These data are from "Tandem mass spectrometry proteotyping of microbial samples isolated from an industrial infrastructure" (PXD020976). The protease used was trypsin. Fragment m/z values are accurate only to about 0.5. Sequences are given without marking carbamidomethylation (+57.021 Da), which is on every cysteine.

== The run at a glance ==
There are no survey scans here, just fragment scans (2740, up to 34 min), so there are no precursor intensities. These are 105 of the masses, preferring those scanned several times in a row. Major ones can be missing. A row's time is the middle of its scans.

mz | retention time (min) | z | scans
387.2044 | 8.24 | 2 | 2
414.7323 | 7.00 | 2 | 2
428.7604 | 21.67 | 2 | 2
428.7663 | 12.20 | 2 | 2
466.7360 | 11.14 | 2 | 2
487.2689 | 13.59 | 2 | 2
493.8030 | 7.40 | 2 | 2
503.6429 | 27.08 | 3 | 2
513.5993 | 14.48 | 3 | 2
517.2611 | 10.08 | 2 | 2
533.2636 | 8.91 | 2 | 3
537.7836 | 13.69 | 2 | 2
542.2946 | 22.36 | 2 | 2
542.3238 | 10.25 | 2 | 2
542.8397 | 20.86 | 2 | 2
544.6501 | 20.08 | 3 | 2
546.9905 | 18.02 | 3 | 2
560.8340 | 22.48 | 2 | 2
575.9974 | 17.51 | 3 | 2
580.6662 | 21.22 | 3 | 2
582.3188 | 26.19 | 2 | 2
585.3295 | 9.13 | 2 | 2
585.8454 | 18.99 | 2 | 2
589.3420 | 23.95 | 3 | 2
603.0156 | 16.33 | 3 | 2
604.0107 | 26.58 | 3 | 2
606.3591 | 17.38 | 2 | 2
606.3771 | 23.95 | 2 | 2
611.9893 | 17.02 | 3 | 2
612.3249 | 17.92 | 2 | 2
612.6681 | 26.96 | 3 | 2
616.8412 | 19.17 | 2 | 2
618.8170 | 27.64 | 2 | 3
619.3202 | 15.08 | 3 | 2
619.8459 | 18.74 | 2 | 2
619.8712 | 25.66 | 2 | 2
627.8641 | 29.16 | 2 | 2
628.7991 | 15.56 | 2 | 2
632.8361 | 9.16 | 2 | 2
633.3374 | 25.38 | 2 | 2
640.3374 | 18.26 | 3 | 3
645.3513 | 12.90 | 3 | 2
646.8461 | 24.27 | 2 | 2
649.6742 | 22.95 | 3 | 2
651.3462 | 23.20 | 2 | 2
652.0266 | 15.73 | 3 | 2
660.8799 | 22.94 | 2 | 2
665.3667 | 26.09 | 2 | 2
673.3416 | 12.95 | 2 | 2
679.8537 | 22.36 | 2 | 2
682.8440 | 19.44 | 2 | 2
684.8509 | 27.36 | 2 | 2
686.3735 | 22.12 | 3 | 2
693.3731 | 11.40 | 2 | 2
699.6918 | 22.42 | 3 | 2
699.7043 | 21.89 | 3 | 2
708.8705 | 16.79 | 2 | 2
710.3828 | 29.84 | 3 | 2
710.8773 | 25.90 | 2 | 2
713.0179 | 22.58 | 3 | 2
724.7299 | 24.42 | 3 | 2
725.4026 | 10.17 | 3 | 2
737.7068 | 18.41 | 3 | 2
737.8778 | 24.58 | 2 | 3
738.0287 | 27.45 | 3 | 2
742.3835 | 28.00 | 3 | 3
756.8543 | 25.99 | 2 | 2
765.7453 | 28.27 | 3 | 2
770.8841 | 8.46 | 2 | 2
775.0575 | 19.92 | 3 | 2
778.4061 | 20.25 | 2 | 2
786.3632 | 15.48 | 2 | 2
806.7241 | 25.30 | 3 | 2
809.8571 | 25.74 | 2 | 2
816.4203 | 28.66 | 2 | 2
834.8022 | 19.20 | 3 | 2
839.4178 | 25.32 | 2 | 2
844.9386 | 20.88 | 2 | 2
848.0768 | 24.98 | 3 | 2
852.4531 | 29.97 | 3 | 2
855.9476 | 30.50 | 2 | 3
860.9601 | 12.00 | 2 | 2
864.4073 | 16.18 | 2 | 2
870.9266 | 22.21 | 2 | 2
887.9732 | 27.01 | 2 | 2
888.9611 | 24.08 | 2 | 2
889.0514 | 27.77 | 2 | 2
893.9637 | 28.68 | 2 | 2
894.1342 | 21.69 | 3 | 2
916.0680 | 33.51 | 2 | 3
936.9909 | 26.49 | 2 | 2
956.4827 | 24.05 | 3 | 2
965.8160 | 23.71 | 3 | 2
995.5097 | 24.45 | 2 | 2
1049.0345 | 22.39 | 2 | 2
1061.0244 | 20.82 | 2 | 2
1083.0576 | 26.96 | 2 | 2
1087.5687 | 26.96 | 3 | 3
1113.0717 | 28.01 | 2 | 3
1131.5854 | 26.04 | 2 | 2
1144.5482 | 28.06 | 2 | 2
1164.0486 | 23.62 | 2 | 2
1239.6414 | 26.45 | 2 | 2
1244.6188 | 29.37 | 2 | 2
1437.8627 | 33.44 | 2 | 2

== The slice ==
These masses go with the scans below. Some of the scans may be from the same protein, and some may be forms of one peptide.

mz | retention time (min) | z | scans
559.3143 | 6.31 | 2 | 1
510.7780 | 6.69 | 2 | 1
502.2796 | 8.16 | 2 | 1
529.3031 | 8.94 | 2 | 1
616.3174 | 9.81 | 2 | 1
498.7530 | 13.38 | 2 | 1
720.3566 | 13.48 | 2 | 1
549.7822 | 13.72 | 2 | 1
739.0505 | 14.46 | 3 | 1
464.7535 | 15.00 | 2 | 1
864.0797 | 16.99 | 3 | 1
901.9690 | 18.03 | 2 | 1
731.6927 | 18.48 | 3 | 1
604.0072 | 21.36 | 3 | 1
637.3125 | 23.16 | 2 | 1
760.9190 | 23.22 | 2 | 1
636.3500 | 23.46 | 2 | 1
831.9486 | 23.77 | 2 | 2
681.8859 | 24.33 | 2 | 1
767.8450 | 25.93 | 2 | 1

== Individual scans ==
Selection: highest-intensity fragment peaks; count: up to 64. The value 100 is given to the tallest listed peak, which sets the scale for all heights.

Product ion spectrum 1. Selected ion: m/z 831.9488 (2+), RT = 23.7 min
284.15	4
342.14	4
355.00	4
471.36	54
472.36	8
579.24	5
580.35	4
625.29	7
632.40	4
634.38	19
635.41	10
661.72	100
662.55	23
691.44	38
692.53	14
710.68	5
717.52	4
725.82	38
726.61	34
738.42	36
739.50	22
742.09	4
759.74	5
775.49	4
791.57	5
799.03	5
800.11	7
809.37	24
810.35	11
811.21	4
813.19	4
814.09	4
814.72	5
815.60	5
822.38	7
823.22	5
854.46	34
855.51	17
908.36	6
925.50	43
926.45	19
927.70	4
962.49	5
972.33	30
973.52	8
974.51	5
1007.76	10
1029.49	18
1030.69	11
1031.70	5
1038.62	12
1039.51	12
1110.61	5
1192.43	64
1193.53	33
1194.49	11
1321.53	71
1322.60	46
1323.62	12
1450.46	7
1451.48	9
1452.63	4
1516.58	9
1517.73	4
Putative IDs: {"IVEPWIAYGYPNLK": 0.99}
From: 60S ribosomal protein L7 (LEL_05198, A0A162IUN2, Akanthomyces lecanii)
Annotation: y4 at 471.36; y5 +Y at 634.38; y6 +G at 691.44; y7 +Y at 854.46; y8 +A at 925.50; y9 +I at 1038.62; y11 +PW at 1321.53; y11²⁺ at 661.72; y12²⁺ +E at 725.82; y13²⁺ +V at 775.49; b3 +IVE at 342.14; b5 +PW at 625.29; b6 +I at 738.42; b7 +A at 809.37; b8 +Y at 972.33; b9 +G at 1029.49; b10 +Y at 1192.43; b13 +PNL at 1516.58; y8-NH3 at 908.36; b7-H2O at 791.57; y4 13C at 472.36; y6 13C at 692.53; b6 13C at 739.50; b7 13C at 810.35; y7 13C at 855.51; y8 13C at 926.45; b8 13C at 973.52; b9 13C at 1030.69; b10 13C at 1193.53; y11 13C at 1322.60; b13 13C at 1517.73

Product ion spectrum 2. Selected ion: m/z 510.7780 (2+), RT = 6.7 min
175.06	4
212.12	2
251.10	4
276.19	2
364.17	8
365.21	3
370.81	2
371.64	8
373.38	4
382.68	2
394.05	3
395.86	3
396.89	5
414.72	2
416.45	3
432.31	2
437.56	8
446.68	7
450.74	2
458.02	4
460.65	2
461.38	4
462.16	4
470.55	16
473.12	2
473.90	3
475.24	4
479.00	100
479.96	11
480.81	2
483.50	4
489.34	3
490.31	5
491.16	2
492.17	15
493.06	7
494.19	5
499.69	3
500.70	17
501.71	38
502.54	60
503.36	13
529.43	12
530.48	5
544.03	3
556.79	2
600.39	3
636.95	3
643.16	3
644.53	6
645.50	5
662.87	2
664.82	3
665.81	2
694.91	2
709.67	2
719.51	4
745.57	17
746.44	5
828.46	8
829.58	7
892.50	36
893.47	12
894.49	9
Putative IDs: {"KM(ox)TDIIQR": 0.98}
From: Small ribosomal subunit protein eS1 (RPS1, A0A168H8V6, Akanthomyces lecanii)
Annotation: y1 +R at 175.06; y3 +IQ at 416.45; y4 +I at 529.43; y5 +D at 644.53; y6 +T at 745.57; y7 +M(ox) at 892.50; b2 +KM(ox) at 276.19; b4 +TD at 492.17; b4-NH3 at 475.24; b7-H2O at 828.46; precursor-H2O²⁺ at 501.71; y4 13C at 530.48; y6 13C at 746.44; y7 13C at 893.47

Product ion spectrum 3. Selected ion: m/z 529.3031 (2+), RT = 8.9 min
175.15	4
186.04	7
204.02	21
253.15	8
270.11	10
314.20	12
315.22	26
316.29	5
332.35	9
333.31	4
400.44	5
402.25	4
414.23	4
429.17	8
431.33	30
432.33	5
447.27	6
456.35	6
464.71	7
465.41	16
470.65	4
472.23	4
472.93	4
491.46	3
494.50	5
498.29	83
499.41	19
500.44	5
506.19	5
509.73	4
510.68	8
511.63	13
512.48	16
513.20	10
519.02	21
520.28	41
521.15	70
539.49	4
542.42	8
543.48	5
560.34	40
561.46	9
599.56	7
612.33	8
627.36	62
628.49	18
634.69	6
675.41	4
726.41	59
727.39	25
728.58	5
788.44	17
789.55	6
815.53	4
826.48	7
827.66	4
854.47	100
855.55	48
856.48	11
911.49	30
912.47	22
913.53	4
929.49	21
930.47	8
Putative IDs: {"LRIDEVQGK": 0.99}
From: Small ribosomal subunit protein eS1 (RPS1, A0A168H8V6, Akanthomyces lecanii)
Annotation: y2 +GK at 204.02; y3 +Q at 332.35; y4 +V at 431.33; y5 +E at 560.34; y6 +D at 675.41; y7 +I at 788.44; y8²⁺ +R at 472.93; b2 +LR at 270.11; b4 +ID at 498.29; b5 +E at 627.36; b6 +V at 726.41; b7 +Q at 854.47; b8 +G at 911.49; y2-H2O at 186.04; y3-NH3 at 315.22; y4-NH3 at 414.23; b2-NH3 at 253.15; a7 at 826.48; y3-H2O or b5²⁺ at 314.20; precursor-H2O²⁺ at 520.28; precursor-NH3²⁺ at 521.15; y4 13C at 432.33; b4 13C at 499.41; y5 13C at 561.46; b5 13C at 628.49; b6 13C at 727.39; y7 13C at 789.55; b7 13C at 855.55; b8 13C at 912.47

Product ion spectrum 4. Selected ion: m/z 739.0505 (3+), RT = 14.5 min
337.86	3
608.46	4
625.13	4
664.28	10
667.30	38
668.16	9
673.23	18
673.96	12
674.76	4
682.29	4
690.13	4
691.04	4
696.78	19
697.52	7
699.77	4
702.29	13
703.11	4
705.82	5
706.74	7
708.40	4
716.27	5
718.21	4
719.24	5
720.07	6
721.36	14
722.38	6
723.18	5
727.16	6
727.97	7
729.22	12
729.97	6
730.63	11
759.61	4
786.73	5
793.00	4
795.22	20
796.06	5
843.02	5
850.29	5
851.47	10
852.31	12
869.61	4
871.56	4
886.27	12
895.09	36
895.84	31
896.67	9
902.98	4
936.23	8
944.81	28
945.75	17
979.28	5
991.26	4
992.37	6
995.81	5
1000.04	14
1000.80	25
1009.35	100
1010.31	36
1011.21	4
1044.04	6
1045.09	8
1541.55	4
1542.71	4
Putative IDs: {"VVEVSLADLQKDEDHSFRK": 0.90}
From: Small ribosomal subunit protein eS1 (RPS1, A0A168H8V6, Akanthomyces lecanii)
Annotation: y5²⁺ at 337.86; y11²⁺ at 702.29; y12²⁺ +D at 759.61; y13²⁺ +A at 795.22; y14²⁺ +L at 851.47; y15²⁺ +S at 895.09; y16²⁺ +V at 944.81; y17²⁺ +E at 1009.35; y17³⁺ at 673.23; y17-H2O²⁺ at 1000.04; y17-H2O³⁺ at 667.30; y15-H2O²⁺ or y15-NH3²⁺ at 886.27

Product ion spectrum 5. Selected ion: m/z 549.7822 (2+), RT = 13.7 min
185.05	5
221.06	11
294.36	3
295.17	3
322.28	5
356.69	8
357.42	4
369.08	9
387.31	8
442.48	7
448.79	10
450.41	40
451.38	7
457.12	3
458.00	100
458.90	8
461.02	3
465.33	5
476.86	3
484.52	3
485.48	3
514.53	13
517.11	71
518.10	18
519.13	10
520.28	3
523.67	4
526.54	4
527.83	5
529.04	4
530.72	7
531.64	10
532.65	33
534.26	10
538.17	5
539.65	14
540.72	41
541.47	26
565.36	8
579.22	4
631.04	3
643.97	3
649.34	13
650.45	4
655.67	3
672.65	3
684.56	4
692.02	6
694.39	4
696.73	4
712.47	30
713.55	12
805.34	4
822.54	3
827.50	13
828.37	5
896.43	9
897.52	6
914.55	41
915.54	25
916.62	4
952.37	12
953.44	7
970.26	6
Putative IDs: {"ALSDFDRFK": 0.99}
From: Ribosomal protein L14 (LEL_07308, A0A168FKW9, Akanthomyces lecanii)
Annotation: y2 +FK at 294.36; y3 +R at 450.41; y4 +D at 565.36; y5 +F at 712.47; y6 +D at 827.50; y7 +S at 914.55; y7²⁺ at 458.00; y8²⁺ +L at 514.53; b4 at 387.31; b5 +F at 534.26; b6 +D at 649.34; y5-H2O at 694.39; y7-H2O at 896.43; y7-H2O²⁺ at 448.79; precursor-H2O²⁺ at 540.72; y3 13C at 451.38; b6 13C at 650.45; y5 13C at 713.55; y6 13C at 828.37; y7 13C at 915.54

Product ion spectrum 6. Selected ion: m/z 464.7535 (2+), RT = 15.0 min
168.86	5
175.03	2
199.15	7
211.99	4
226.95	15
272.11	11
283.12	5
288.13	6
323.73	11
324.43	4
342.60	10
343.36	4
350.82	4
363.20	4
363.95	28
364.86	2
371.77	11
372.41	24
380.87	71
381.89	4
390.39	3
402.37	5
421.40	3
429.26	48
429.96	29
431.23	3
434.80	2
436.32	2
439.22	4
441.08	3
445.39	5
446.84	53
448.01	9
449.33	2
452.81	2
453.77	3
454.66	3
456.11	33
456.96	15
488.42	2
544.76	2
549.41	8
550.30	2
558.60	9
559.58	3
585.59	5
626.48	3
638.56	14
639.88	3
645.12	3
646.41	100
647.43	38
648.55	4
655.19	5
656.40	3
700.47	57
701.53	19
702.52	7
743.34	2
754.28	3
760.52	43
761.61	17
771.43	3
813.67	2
Putative IDs: {"APNPFNIR": 0.99}
From: Small ribosomal subunit protein eS1 (RPS1, A0A168H8V6, Akanthomyces lecanii)
Annotation: y2 +IR at 288.13; y3 +N at 402.37; y4 +F at 549.41; y5 +P at 646.41; y5²⁺ at 323.73; y6 +N at 760.52; y6²⁺ at 380.87; y7²⁺ +P at 429.26; b3 +APN at 283.12; b4-NH3 at 363.20; precursor-H2O²⁺ at 456.11; y4 13C at 550.30; y5 13C at 647.43; y6 13C at 761.61

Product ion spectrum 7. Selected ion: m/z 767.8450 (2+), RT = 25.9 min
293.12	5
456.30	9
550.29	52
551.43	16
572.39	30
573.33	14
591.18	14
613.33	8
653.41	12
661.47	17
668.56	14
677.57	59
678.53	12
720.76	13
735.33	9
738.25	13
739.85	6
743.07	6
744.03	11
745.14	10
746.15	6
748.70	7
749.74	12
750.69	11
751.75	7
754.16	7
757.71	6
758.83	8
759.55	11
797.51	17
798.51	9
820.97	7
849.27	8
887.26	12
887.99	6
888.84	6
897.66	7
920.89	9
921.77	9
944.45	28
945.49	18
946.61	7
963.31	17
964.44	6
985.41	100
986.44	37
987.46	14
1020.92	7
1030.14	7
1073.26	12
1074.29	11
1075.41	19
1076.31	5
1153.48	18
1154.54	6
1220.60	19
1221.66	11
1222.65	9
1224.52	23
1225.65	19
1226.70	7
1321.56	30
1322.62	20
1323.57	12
Putative IDs: no confident match

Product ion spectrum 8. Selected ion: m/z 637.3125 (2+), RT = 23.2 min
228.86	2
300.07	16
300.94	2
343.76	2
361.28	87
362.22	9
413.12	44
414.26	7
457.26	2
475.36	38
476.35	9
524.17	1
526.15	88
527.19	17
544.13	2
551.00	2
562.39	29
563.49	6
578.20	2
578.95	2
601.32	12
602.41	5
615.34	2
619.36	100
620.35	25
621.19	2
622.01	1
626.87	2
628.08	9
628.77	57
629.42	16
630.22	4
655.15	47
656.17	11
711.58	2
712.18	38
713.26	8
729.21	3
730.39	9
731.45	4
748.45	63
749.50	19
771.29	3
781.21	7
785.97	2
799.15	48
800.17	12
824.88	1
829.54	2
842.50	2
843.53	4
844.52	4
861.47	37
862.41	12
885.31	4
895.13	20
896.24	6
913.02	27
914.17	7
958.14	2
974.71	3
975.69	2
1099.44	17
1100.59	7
Putative IDs: {"(ac)-GEALIEGSNWR": 0.99}
From: Ribosomal protein L14 (LEL_07308, A0A168FKW9, Akanthomyces lecanii)
Annotation: y2 +WR at 361.28; y3 +N at 475.36; y4 +S at 562.39; y5 +G at 619.36; y6 +E at 748.45; y7 +I at 861.47; b2 +(ac)-GE at 228.86; b3 +A at 300.07; b4 +L at 413.12; b5 +I at 526.15; b6 +E at 655.15; b7 +G at 712.18; b8 +S at 799.15; b10 +NW at 1099.44; y4-H2O at 544.13; y5-H2O at 601.32; y6-H2O at 730.39; y7-H2O at 843.53; b8-H2O at 781.21; a8 at 771.29; a9 at 885.31; precursor-H2O²⁺ at 628.08; y2 13C at 362.22; b4 13C at 414.26; y3 13C at 476.35; b5 13C at 527.19; y4 13C at 563.49; y5-H2O 13C at 602.41; y5 13C at 620.35; b6 13C at 656.17; b7 13C at 713.26; y6-H2O 13C at 731.45; y6 13C at 749.50; b8 13C at 800.17; y7 13C at 862.41; b10 13C at 1100.59

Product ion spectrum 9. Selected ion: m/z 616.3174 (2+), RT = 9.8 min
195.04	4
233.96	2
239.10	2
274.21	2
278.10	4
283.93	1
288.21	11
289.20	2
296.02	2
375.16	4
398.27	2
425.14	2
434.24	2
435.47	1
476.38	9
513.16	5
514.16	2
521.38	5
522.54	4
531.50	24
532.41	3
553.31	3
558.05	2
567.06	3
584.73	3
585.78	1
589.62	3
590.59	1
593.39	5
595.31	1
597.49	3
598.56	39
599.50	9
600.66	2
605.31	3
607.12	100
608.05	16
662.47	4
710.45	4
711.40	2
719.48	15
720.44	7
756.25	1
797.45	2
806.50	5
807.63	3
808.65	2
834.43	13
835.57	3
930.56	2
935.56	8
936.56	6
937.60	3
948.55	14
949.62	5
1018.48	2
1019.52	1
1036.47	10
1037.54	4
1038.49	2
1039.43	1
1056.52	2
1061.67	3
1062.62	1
Putative IDs: {"VALNDGGETTVR": 0.99}
From: Dihydrolipoyl dehydrogenase (LEL_01428, A0A168KMB0, Akanthomyces lecanii)
Annotation: y2 +VR at 274.21; y4 +TT at 476.38; y5 +E at 605.31; y6 +G at 662.47; y7 +G at 719.48; y8 +D at 834.43; y9 +N at 948.55; y10 +L at 1061.67; y10²⁺ at 531.50; y11²⁺ +A at 567.06; b4 at 398.27; b6-NH3 at 553.31; precursor-H2O²⁺ at 607.12; y7 13C at 720.44; y8 13C at 835.57; y9 13C at 949.62; y10 13C at 1062.62

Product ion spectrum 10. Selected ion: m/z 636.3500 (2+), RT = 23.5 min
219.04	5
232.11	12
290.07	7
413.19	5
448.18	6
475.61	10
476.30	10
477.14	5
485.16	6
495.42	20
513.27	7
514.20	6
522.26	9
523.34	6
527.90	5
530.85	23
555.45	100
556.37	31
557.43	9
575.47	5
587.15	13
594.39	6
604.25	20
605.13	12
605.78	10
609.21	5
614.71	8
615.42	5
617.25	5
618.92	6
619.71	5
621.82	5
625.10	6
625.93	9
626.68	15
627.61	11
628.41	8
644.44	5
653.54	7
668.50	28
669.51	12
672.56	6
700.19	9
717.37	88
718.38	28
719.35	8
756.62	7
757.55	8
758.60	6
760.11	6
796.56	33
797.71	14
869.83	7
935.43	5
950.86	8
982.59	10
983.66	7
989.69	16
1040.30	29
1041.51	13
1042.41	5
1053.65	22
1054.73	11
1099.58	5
Putative IDs: {"AM(ox)AWQIPLLGR": 0.99}
From: Fatty acid synthase subunit beta (LEL_00417, A0A162KCW2, Akanthomyces lecanii)
Annotation: y2 +GR at 232.11; y5 +PLL at 555.45; y6 +I at 668.50; y7 +Q at 796.56; y8 +W at 982.59; y9 +A at 1053.65; b2 +AM(ox) at 219.04; b3 +A at 290.07; b4 +W at 476.30; b5 +Q at 604.25; b6 +I at 717.37; a4 at 448.18; y5 13C at 556.37; y6 13C at 669.51; b6 13C at 718.38; y7 13C at 797.71; y8 13C at 983.66; y9 13C at 1054.73

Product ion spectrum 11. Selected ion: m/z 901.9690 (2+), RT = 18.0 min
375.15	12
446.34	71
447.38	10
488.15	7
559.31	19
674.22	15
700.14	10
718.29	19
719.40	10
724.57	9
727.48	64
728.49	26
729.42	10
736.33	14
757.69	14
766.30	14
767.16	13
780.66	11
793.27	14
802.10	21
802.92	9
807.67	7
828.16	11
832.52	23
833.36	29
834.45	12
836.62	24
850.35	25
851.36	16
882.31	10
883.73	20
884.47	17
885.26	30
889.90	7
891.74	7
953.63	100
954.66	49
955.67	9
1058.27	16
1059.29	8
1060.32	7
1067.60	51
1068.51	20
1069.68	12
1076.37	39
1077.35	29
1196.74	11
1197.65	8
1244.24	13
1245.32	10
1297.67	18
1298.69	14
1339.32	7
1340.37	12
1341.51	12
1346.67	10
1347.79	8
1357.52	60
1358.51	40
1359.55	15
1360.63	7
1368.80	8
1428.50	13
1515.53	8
Putative IDs: not identified

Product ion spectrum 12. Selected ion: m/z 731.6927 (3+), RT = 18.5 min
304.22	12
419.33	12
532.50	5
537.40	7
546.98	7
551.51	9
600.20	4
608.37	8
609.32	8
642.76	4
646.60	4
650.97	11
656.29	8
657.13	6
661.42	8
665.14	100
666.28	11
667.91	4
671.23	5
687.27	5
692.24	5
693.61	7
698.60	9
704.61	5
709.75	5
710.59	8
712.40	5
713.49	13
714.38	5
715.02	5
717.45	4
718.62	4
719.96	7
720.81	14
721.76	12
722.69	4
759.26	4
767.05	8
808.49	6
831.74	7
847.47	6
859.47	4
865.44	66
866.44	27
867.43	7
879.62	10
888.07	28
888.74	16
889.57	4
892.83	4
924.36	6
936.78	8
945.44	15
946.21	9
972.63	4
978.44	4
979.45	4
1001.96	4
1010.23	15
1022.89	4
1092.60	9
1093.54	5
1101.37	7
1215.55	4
Putative IDs: {"RPYTGNLGLENIGM(ox)ELDER": 0.99}
From: Dihydrolipoyl dehydrogenase (LEL_01428, A0A168KMB0, Akanthomyces lecanii)
Annotation: y2 +ER at 304.22; y3 +D at 419.33; y4 +L at 532.50; y5 +E at 661.42; y6 +M(ox) at 808.49; y7 +G at 865.44; y9 +NI at 1092.60; y9²⁺ at 546.98; y11²⁺ +LE at 667.91; b8 at 859.47; b9 +L at 972.63; b10²⁺ +E at 551.51; b11²⁺ +N at 608.37; b12²⁺ +I at 665.14; b13²⁺ +G at 693.61; b14²⁺ +M(ox) at 767.05; b16²⁺ +EL at 888.07; b17²⁺ +D at 945.44; y7-H2O at 847.47; b18²⁺ or y18-H2O²⁺ at 1010.23; y7 13C at 866.44; y9 13C at 1093.54

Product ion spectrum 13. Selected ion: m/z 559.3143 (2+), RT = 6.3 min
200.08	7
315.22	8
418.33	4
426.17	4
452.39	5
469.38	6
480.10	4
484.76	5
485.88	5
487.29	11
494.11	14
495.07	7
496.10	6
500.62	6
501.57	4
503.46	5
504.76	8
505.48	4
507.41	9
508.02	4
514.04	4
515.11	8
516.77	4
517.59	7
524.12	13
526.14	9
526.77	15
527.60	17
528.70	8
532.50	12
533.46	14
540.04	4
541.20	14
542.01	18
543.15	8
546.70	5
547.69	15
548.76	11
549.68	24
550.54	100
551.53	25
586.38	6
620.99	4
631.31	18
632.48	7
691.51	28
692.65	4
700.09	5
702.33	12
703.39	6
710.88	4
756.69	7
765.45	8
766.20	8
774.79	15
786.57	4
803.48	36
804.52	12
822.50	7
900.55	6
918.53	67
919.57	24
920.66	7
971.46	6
Putative IDs: {"AKDTAVNGLTK": 0.99}
From: Dihydrolipoyl dehydrogenase (LEL_01428, A0A168KMB0, Akanthomyces lecanii)
Annotation: y4 at 418.33; y5 +N at 532.50; y6 +V at 631.31; y7 +A at 702.33; y8 +T at 803.48; y9 +D at 918.53; y10²⁺ +K at 524.12; b2 +AK at 200.08; b3 +D at 315.22; b5 +TA at 487.29; b6 +V at 586.38; b10 at 971.46; y9-H2O at 900.55; b5-H2O at 469.38; precursor-H2O²⁺ at 550.54; y6 13C at 632.48; y7 13C at 703.39; y8 13C at 804.52; y9 13C at 919.57

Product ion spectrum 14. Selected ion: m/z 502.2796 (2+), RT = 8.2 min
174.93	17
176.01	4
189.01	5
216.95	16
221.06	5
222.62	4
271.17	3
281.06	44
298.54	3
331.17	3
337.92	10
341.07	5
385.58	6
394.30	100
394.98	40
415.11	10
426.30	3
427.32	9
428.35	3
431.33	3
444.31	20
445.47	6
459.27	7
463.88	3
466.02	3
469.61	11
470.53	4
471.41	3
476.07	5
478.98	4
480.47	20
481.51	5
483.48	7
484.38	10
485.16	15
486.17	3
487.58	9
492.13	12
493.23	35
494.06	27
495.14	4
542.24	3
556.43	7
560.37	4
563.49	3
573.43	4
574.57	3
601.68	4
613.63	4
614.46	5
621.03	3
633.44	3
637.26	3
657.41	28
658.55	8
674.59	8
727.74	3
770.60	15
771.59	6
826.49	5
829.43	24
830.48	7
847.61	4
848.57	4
Putative IDs: no peptide assigned

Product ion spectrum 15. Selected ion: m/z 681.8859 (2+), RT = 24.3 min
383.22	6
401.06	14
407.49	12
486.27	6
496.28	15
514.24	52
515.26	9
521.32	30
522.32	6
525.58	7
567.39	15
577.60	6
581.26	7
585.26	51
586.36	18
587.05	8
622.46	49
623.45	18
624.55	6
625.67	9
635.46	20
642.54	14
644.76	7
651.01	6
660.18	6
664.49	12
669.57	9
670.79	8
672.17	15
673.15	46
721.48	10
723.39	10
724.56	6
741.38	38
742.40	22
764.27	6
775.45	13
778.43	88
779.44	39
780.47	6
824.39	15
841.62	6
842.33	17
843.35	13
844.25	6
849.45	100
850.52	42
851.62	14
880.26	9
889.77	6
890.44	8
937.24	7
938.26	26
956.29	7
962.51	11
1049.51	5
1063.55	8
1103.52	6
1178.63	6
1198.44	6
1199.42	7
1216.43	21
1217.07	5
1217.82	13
Putative IDs: {"ALDTLAGVTNFLK": 0.99}
From: Fatty acid synthase subunit beta (LEL_00417, A0A162KCW2, Akanthomyces lecanii)
Annotation: y4 at 521.32; y5 +T at 622.46; y6 +V at 721.48; y7 +G at 778.43; y8 +A at 849.45; y9 +L at 962.51; y10 +T at 1063.55; y11 +D at 1178.63; b4 at 401.06; b5 +L at 514.24; b6 +A at 585.26; b8 +GV at 741.38; b9 +T at 842.33; b11 +NF at 1103.52; b4-H2O at 383.22; b5-H2O at 496.28; b8-H2O at 723.39; b9-H2O at 824.39; a5 at 486.27; precursor-H2O²⁺ at 673.15; b5 13C at 515.26; y4 13C at 522.32; b6 13C at 586.36; y5 13C at 623.45; b8-H2O 13C at 724.56; b8 13C at 742.40; y7 13C at 779.44; y8 13C at 850.52

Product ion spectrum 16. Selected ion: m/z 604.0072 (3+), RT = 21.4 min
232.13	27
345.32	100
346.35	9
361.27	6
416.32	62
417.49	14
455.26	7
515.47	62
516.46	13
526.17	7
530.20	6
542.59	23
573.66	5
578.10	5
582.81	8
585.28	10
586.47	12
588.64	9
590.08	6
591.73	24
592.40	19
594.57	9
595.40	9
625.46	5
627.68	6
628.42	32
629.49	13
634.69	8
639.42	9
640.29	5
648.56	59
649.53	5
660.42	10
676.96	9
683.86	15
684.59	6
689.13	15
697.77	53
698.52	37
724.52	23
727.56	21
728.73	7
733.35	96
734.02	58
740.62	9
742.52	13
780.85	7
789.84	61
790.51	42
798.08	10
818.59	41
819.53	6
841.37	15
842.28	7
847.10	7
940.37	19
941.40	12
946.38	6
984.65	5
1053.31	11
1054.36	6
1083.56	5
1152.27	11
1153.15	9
Putative IDs: {"GGKPESLDAEVVLVAIGR": 0.99}
From: Dihydrolipoyl dehydrogenase (LEL_01428, A0A168KMB0, Akanthomyces lecanii)
Annotation: y2 +GR at 232.13; y3 +I at 345.32; y4 +A at 416.32; y5 +V at 515.47; y6 +L at 628.42; y7 +V at 727.56; y17³⁺ at 585.28; b10 at 984.65; b11 +V at 1083.56; b11²⁺ at 542.59; b12²⁺ +V at 591.73; b13²⁺ +L at 648.56; b14²⁺ +V at 697.77; b15²⁺ +A at 733.35; b16²⁺ +I at 789.84; b17²⁺ +G at 818.59; b12-H2O²⁺ at 582.81; b13-H2O²⁺ at 639.42; b14-H2O²⁺ at 689.13; b15-H2O²⁺ at 724.52; y4 13C at 417.49; y5 13C at 516.46; y6 13C at 629.49; y7 13C at 728.73

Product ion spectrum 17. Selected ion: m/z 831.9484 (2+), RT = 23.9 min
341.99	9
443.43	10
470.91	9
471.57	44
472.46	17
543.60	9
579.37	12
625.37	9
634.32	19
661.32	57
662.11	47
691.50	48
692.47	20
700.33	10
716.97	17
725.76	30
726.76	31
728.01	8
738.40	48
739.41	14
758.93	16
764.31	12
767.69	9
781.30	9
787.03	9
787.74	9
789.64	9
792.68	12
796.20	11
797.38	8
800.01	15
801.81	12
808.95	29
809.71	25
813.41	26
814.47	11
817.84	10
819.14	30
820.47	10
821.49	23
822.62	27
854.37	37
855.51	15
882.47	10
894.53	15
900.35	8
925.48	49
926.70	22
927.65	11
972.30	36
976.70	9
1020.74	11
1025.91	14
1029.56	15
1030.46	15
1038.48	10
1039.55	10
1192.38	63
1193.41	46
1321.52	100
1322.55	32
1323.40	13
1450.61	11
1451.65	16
The same precursor as scan 1 and at about the same time. Recurring here: scan 1's y5, y6, y7, y8, y9, y11, y11²⁺ and y12²⁺.
Putative IDs: {"IVEPWIAYGYPNLK": 0.99}
From: 60S ribosomal protein L7 (LEL_05198, A0A162IUN2, Akanthomyces lecanii)
Annotation: y5 at 634.32; y6 +G at 691.50; y7 +Y at 854.37; y8 +A at 925.48; y9 +I at 1038.48; y11 +PW at 1321.52; y11²⁺ at 661.32; y12 +E at 1450.61; y12²⁺ at 725.76; b3 +IVE at 341.99; b5 +PW at 625.37; b6 +I at 738.40; b8 +AY at 972.30; b9 +G at 1029.56; b10 +Y at 1192.38; y6 13C at 692.47; b6 13C at 739.41; y7 13C at 855.51; b10 13C at 1193.41; y11 13C at 1322.55

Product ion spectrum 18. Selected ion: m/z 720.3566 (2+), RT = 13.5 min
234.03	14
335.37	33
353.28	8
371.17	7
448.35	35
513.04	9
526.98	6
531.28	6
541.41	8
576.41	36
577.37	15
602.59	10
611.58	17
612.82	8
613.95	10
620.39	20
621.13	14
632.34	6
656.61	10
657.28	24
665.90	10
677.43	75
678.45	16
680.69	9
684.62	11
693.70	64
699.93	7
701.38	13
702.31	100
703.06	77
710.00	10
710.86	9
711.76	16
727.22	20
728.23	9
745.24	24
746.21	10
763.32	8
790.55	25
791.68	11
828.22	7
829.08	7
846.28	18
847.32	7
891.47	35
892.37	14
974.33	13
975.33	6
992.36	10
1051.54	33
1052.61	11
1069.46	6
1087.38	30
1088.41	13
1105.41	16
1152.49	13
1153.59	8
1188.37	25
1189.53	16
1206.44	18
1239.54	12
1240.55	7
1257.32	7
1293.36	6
Putative IDs: {"EASTCTLTQLTSK": 0.99}
From: Small ribosomal subunit protein eS1 (RPS1, A0A168H8V6, Akanthomyces lecanii)
Annotation: y3 +TSK at 335.37; y4 +L at 448.35; y5 +Q at 576.41; y6 +T at 677.43; y7 +L at 790.55; y8 +T at 891.47; y9 +C at 1051.54; y10 +T at 1152.49; y11 +S at 1239.54; y11²⁺ at 620.39; b7 at 763.32; b9 +TQ at 992.36; b4-H2O at 371.17; b5-H2O at 531.28; b6-H2O at 632.34; y5 13C at 577.37; y6 13C at 678.45; y7 13C at 791.68; y8 13C at 892.37; y9 13C at 1052.61; y10 13C at 1153.59; y11 13C at 1240.55

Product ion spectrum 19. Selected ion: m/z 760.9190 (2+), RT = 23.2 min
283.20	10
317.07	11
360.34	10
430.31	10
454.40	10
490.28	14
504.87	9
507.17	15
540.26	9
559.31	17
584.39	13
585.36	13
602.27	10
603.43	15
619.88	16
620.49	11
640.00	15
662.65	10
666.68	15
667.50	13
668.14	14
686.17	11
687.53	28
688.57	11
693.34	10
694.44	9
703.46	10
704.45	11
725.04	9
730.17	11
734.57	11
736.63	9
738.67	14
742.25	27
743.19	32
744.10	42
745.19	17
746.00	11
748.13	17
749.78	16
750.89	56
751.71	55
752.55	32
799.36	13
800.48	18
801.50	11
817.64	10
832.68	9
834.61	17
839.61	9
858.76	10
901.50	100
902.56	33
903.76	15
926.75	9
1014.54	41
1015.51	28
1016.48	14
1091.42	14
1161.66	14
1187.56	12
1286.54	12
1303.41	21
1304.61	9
Putative IDs: {"STGNFLTLQELVAK": 0.99}
From: leucine--tRNA ligase (LEL_09624, A0A168C7C5, Akanthomyces lecanii)
Annotation: y3 +VAK at 317.07; y4 +L at 430.31; y5 +E at 559.31; y6 +Q at 687.53; y7 +L at 800.48; y8 +T at 901.50; y9 +L at 1014.54; y10 +F at 1161.66; b4 at 360.34; b5 +F at 507.17; b6 +L at 620.49; b10 at 1091.42; b5-NH3 at 490.28; b6-H2O at 602.27; b11-NH3 at 1187.56; b12-NH3 at 1286.54; y6 13C at 688.57; y7 13C at 801.50; y8 13C at 902.56; y9 13C at 1015.51

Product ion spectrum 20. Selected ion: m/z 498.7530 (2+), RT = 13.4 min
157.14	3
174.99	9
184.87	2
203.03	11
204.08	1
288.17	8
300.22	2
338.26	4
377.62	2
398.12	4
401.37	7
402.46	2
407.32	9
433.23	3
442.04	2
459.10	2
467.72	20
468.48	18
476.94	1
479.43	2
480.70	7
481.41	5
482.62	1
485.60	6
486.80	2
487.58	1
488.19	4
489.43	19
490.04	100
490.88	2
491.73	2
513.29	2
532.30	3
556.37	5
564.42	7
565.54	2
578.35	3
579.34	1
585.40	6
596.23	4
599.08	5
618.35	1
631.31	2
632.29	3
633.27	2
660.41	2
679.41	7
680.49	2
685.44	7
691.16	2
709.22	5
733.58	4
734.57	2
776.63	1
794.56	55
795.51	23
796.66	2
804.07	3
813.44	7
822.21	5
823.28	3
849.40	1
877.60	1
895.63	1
Putative IDs: {"TTDDYLIR": 0.99}
From: Small ribosomal subunit protein eS1 (RPS1, A0A168H8V6, Akanthomyces lecanii)
Annotation: y2 +IR at 288.17; y3 +L at 401.37; y4 +Y at 564.42; y5 +D at 679.41; y6 +D at 794.56; b2 +TT at 203.03; b4 +DD at 433.23; b5 +Y at 596.23; b6 +L at 709.22; b7 +I at 822.21; y1-H2O at 157.14; b3-H2O at 300.22; y1 or a2 at 174.99; precursor-H2O²⁺ at 490.04; y3 13C at 402.46; y4 13C at 565.54; y5 13C at 680.49; y6 13C at 795.51; b7 13C at 823.28

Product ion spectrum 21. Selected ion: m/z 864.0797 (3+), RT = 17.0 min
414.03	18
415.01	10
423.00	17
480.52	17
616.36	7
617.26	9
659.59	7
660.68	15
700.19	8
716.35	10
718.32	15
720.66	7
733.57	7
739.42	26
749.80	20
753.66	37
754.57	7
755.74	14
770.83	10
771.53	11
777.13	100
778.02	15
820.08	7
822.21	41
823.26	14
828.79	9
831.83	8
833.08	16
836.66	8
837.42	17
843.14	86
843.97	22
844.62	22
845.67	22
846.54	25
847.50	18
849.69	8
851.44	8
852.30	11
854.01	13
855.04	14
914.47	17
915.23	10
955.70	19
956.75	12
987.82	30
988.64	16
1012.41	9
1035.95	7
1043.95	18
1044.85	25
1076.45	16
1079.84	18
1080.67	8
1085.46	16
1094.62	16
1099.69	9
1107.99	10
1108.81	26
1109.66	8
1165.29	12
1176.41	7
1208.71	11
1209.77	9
Putative IDs: {"FDLGALM(ox)ALHGESGTDDQGQKVER": 0.99}
From: Small ribosomal subunit protein eS1 (RPS1, A0A168H8V6, Akanthomyces lecanii)
Annotation: y6 at 716.35; y12²⁺ at 660.68; y14²⁺ +GE at 753.66; y15²⁺ +H at 822.21; y18²⁺ +M(ox)AL at 987.82; y19²⁺ +L at 1043.95; y20²⁺ +A at 1079.84; y21²⁺ +G at 1107.99; y22³⁺ +L at 777.13; b6 at 617.26; b10 at 1085.46; b21²⁺ at 1094.62; b23²⁺ +VE at 1208.71

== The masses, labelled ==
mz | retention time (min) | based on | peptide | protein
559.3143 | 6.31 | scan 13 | AKDTAVNGLTK | Dihydrolipoyl dehydrogenase (A0A168KMB0)
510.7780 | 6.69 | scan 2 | KM(ox)TDIIQR | RPS1
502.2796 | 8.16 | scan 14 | not assigned | -
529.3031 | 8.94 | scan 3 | LRIDEVQGK | RPS1
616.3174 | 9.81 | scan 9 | VALNDGGETTVR | Dihydrolipoyl dehydrogenase (A0A168KMB0)
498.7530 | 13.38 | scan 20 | TTDDYLIR | RPS1
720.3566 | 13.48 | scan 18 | EASTCTLTQLTSK | RPS1
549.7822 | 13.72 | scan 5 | ALSDFDRFK | Ribosomal protein L14 (A0A168FKW9)
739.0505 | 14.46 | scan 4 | VVEVSLADLQKDEDHSFRK | RPS1
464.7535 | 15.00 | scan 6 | APNPFNIR | RPS1
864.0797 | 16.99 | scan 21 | FDLGALM(ox)ALHGESGTDDQGQKVER | RPS1
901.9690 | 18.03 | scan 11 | not assigned | -
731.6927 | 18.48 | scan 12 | RPYTGNLGLENIGM(ox)ELDER | Dihydrolipoyl dehydrogenase (A0A168KMB0)
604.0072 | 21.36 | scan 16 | GGKPESLDAEVVLVAIGR | Dihydrolipoyl dehydrogenase (A0A168KMB0)
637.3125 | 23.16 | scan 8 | (ac)-GEALIEGSNWR | Ribosomal protein L14 (A0A168FKW9)
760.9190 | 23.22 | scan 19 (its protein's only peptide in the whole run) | STGNFLTLQELVAK | leucine--tRNA ligase (A0A168C7C5) (rests on one peptide)
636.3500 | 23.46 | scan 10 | AM(ox)AWQIPLLGR | Fatty acid synthase subunit beta (A0A162KCW2)
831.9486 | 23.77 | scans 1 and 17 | IVEPWIAYGYPNLK | 60S ribosomal protein L7 (A0A162IUN2)
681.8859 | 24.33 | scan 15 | ALDTLAGVTNFLK | Fatty acid synthase subunit beta (A0A162KCW2)
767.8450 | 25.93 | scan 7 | not assigned | -

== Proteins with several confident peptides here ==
- Scans 2, 3, 4, 6, 18, 20 and 21: 7 peptides of Small ribosomal subunit protein eS1 (RPS1, A0A168H8V6, Akanthomyces lecanii). These scans cover residues 34-41, 65-83, 86-94, 129-136, 167-187 and 223-246 of its 256 residues.
- Scans 5 and 8: 2 peptides of Ribosomal protein L14 (LEL_07308, A0A168FKW9, Akanthomyces lecanii). These scans cover residues 2-12 and 116-124 of its 147 residues.
- Scans 9, 12, 13 and 16: 4 peptides of Dihydrolipoyl dehydrogenase (LEL_01428, A0A168KMB0, Akanthomyces lecanii). These scans cover residues 125-135, 163-174 and 296-332 of its 506 residues.
- Scans 10 and 15: 2 peptides of Fatty acid synthase subunit beta (LEL_00417, A0A162KCW2, Akanthomyces lecanii). These scans cover residues 670-680 and 1937-1949 of its 2103 residues.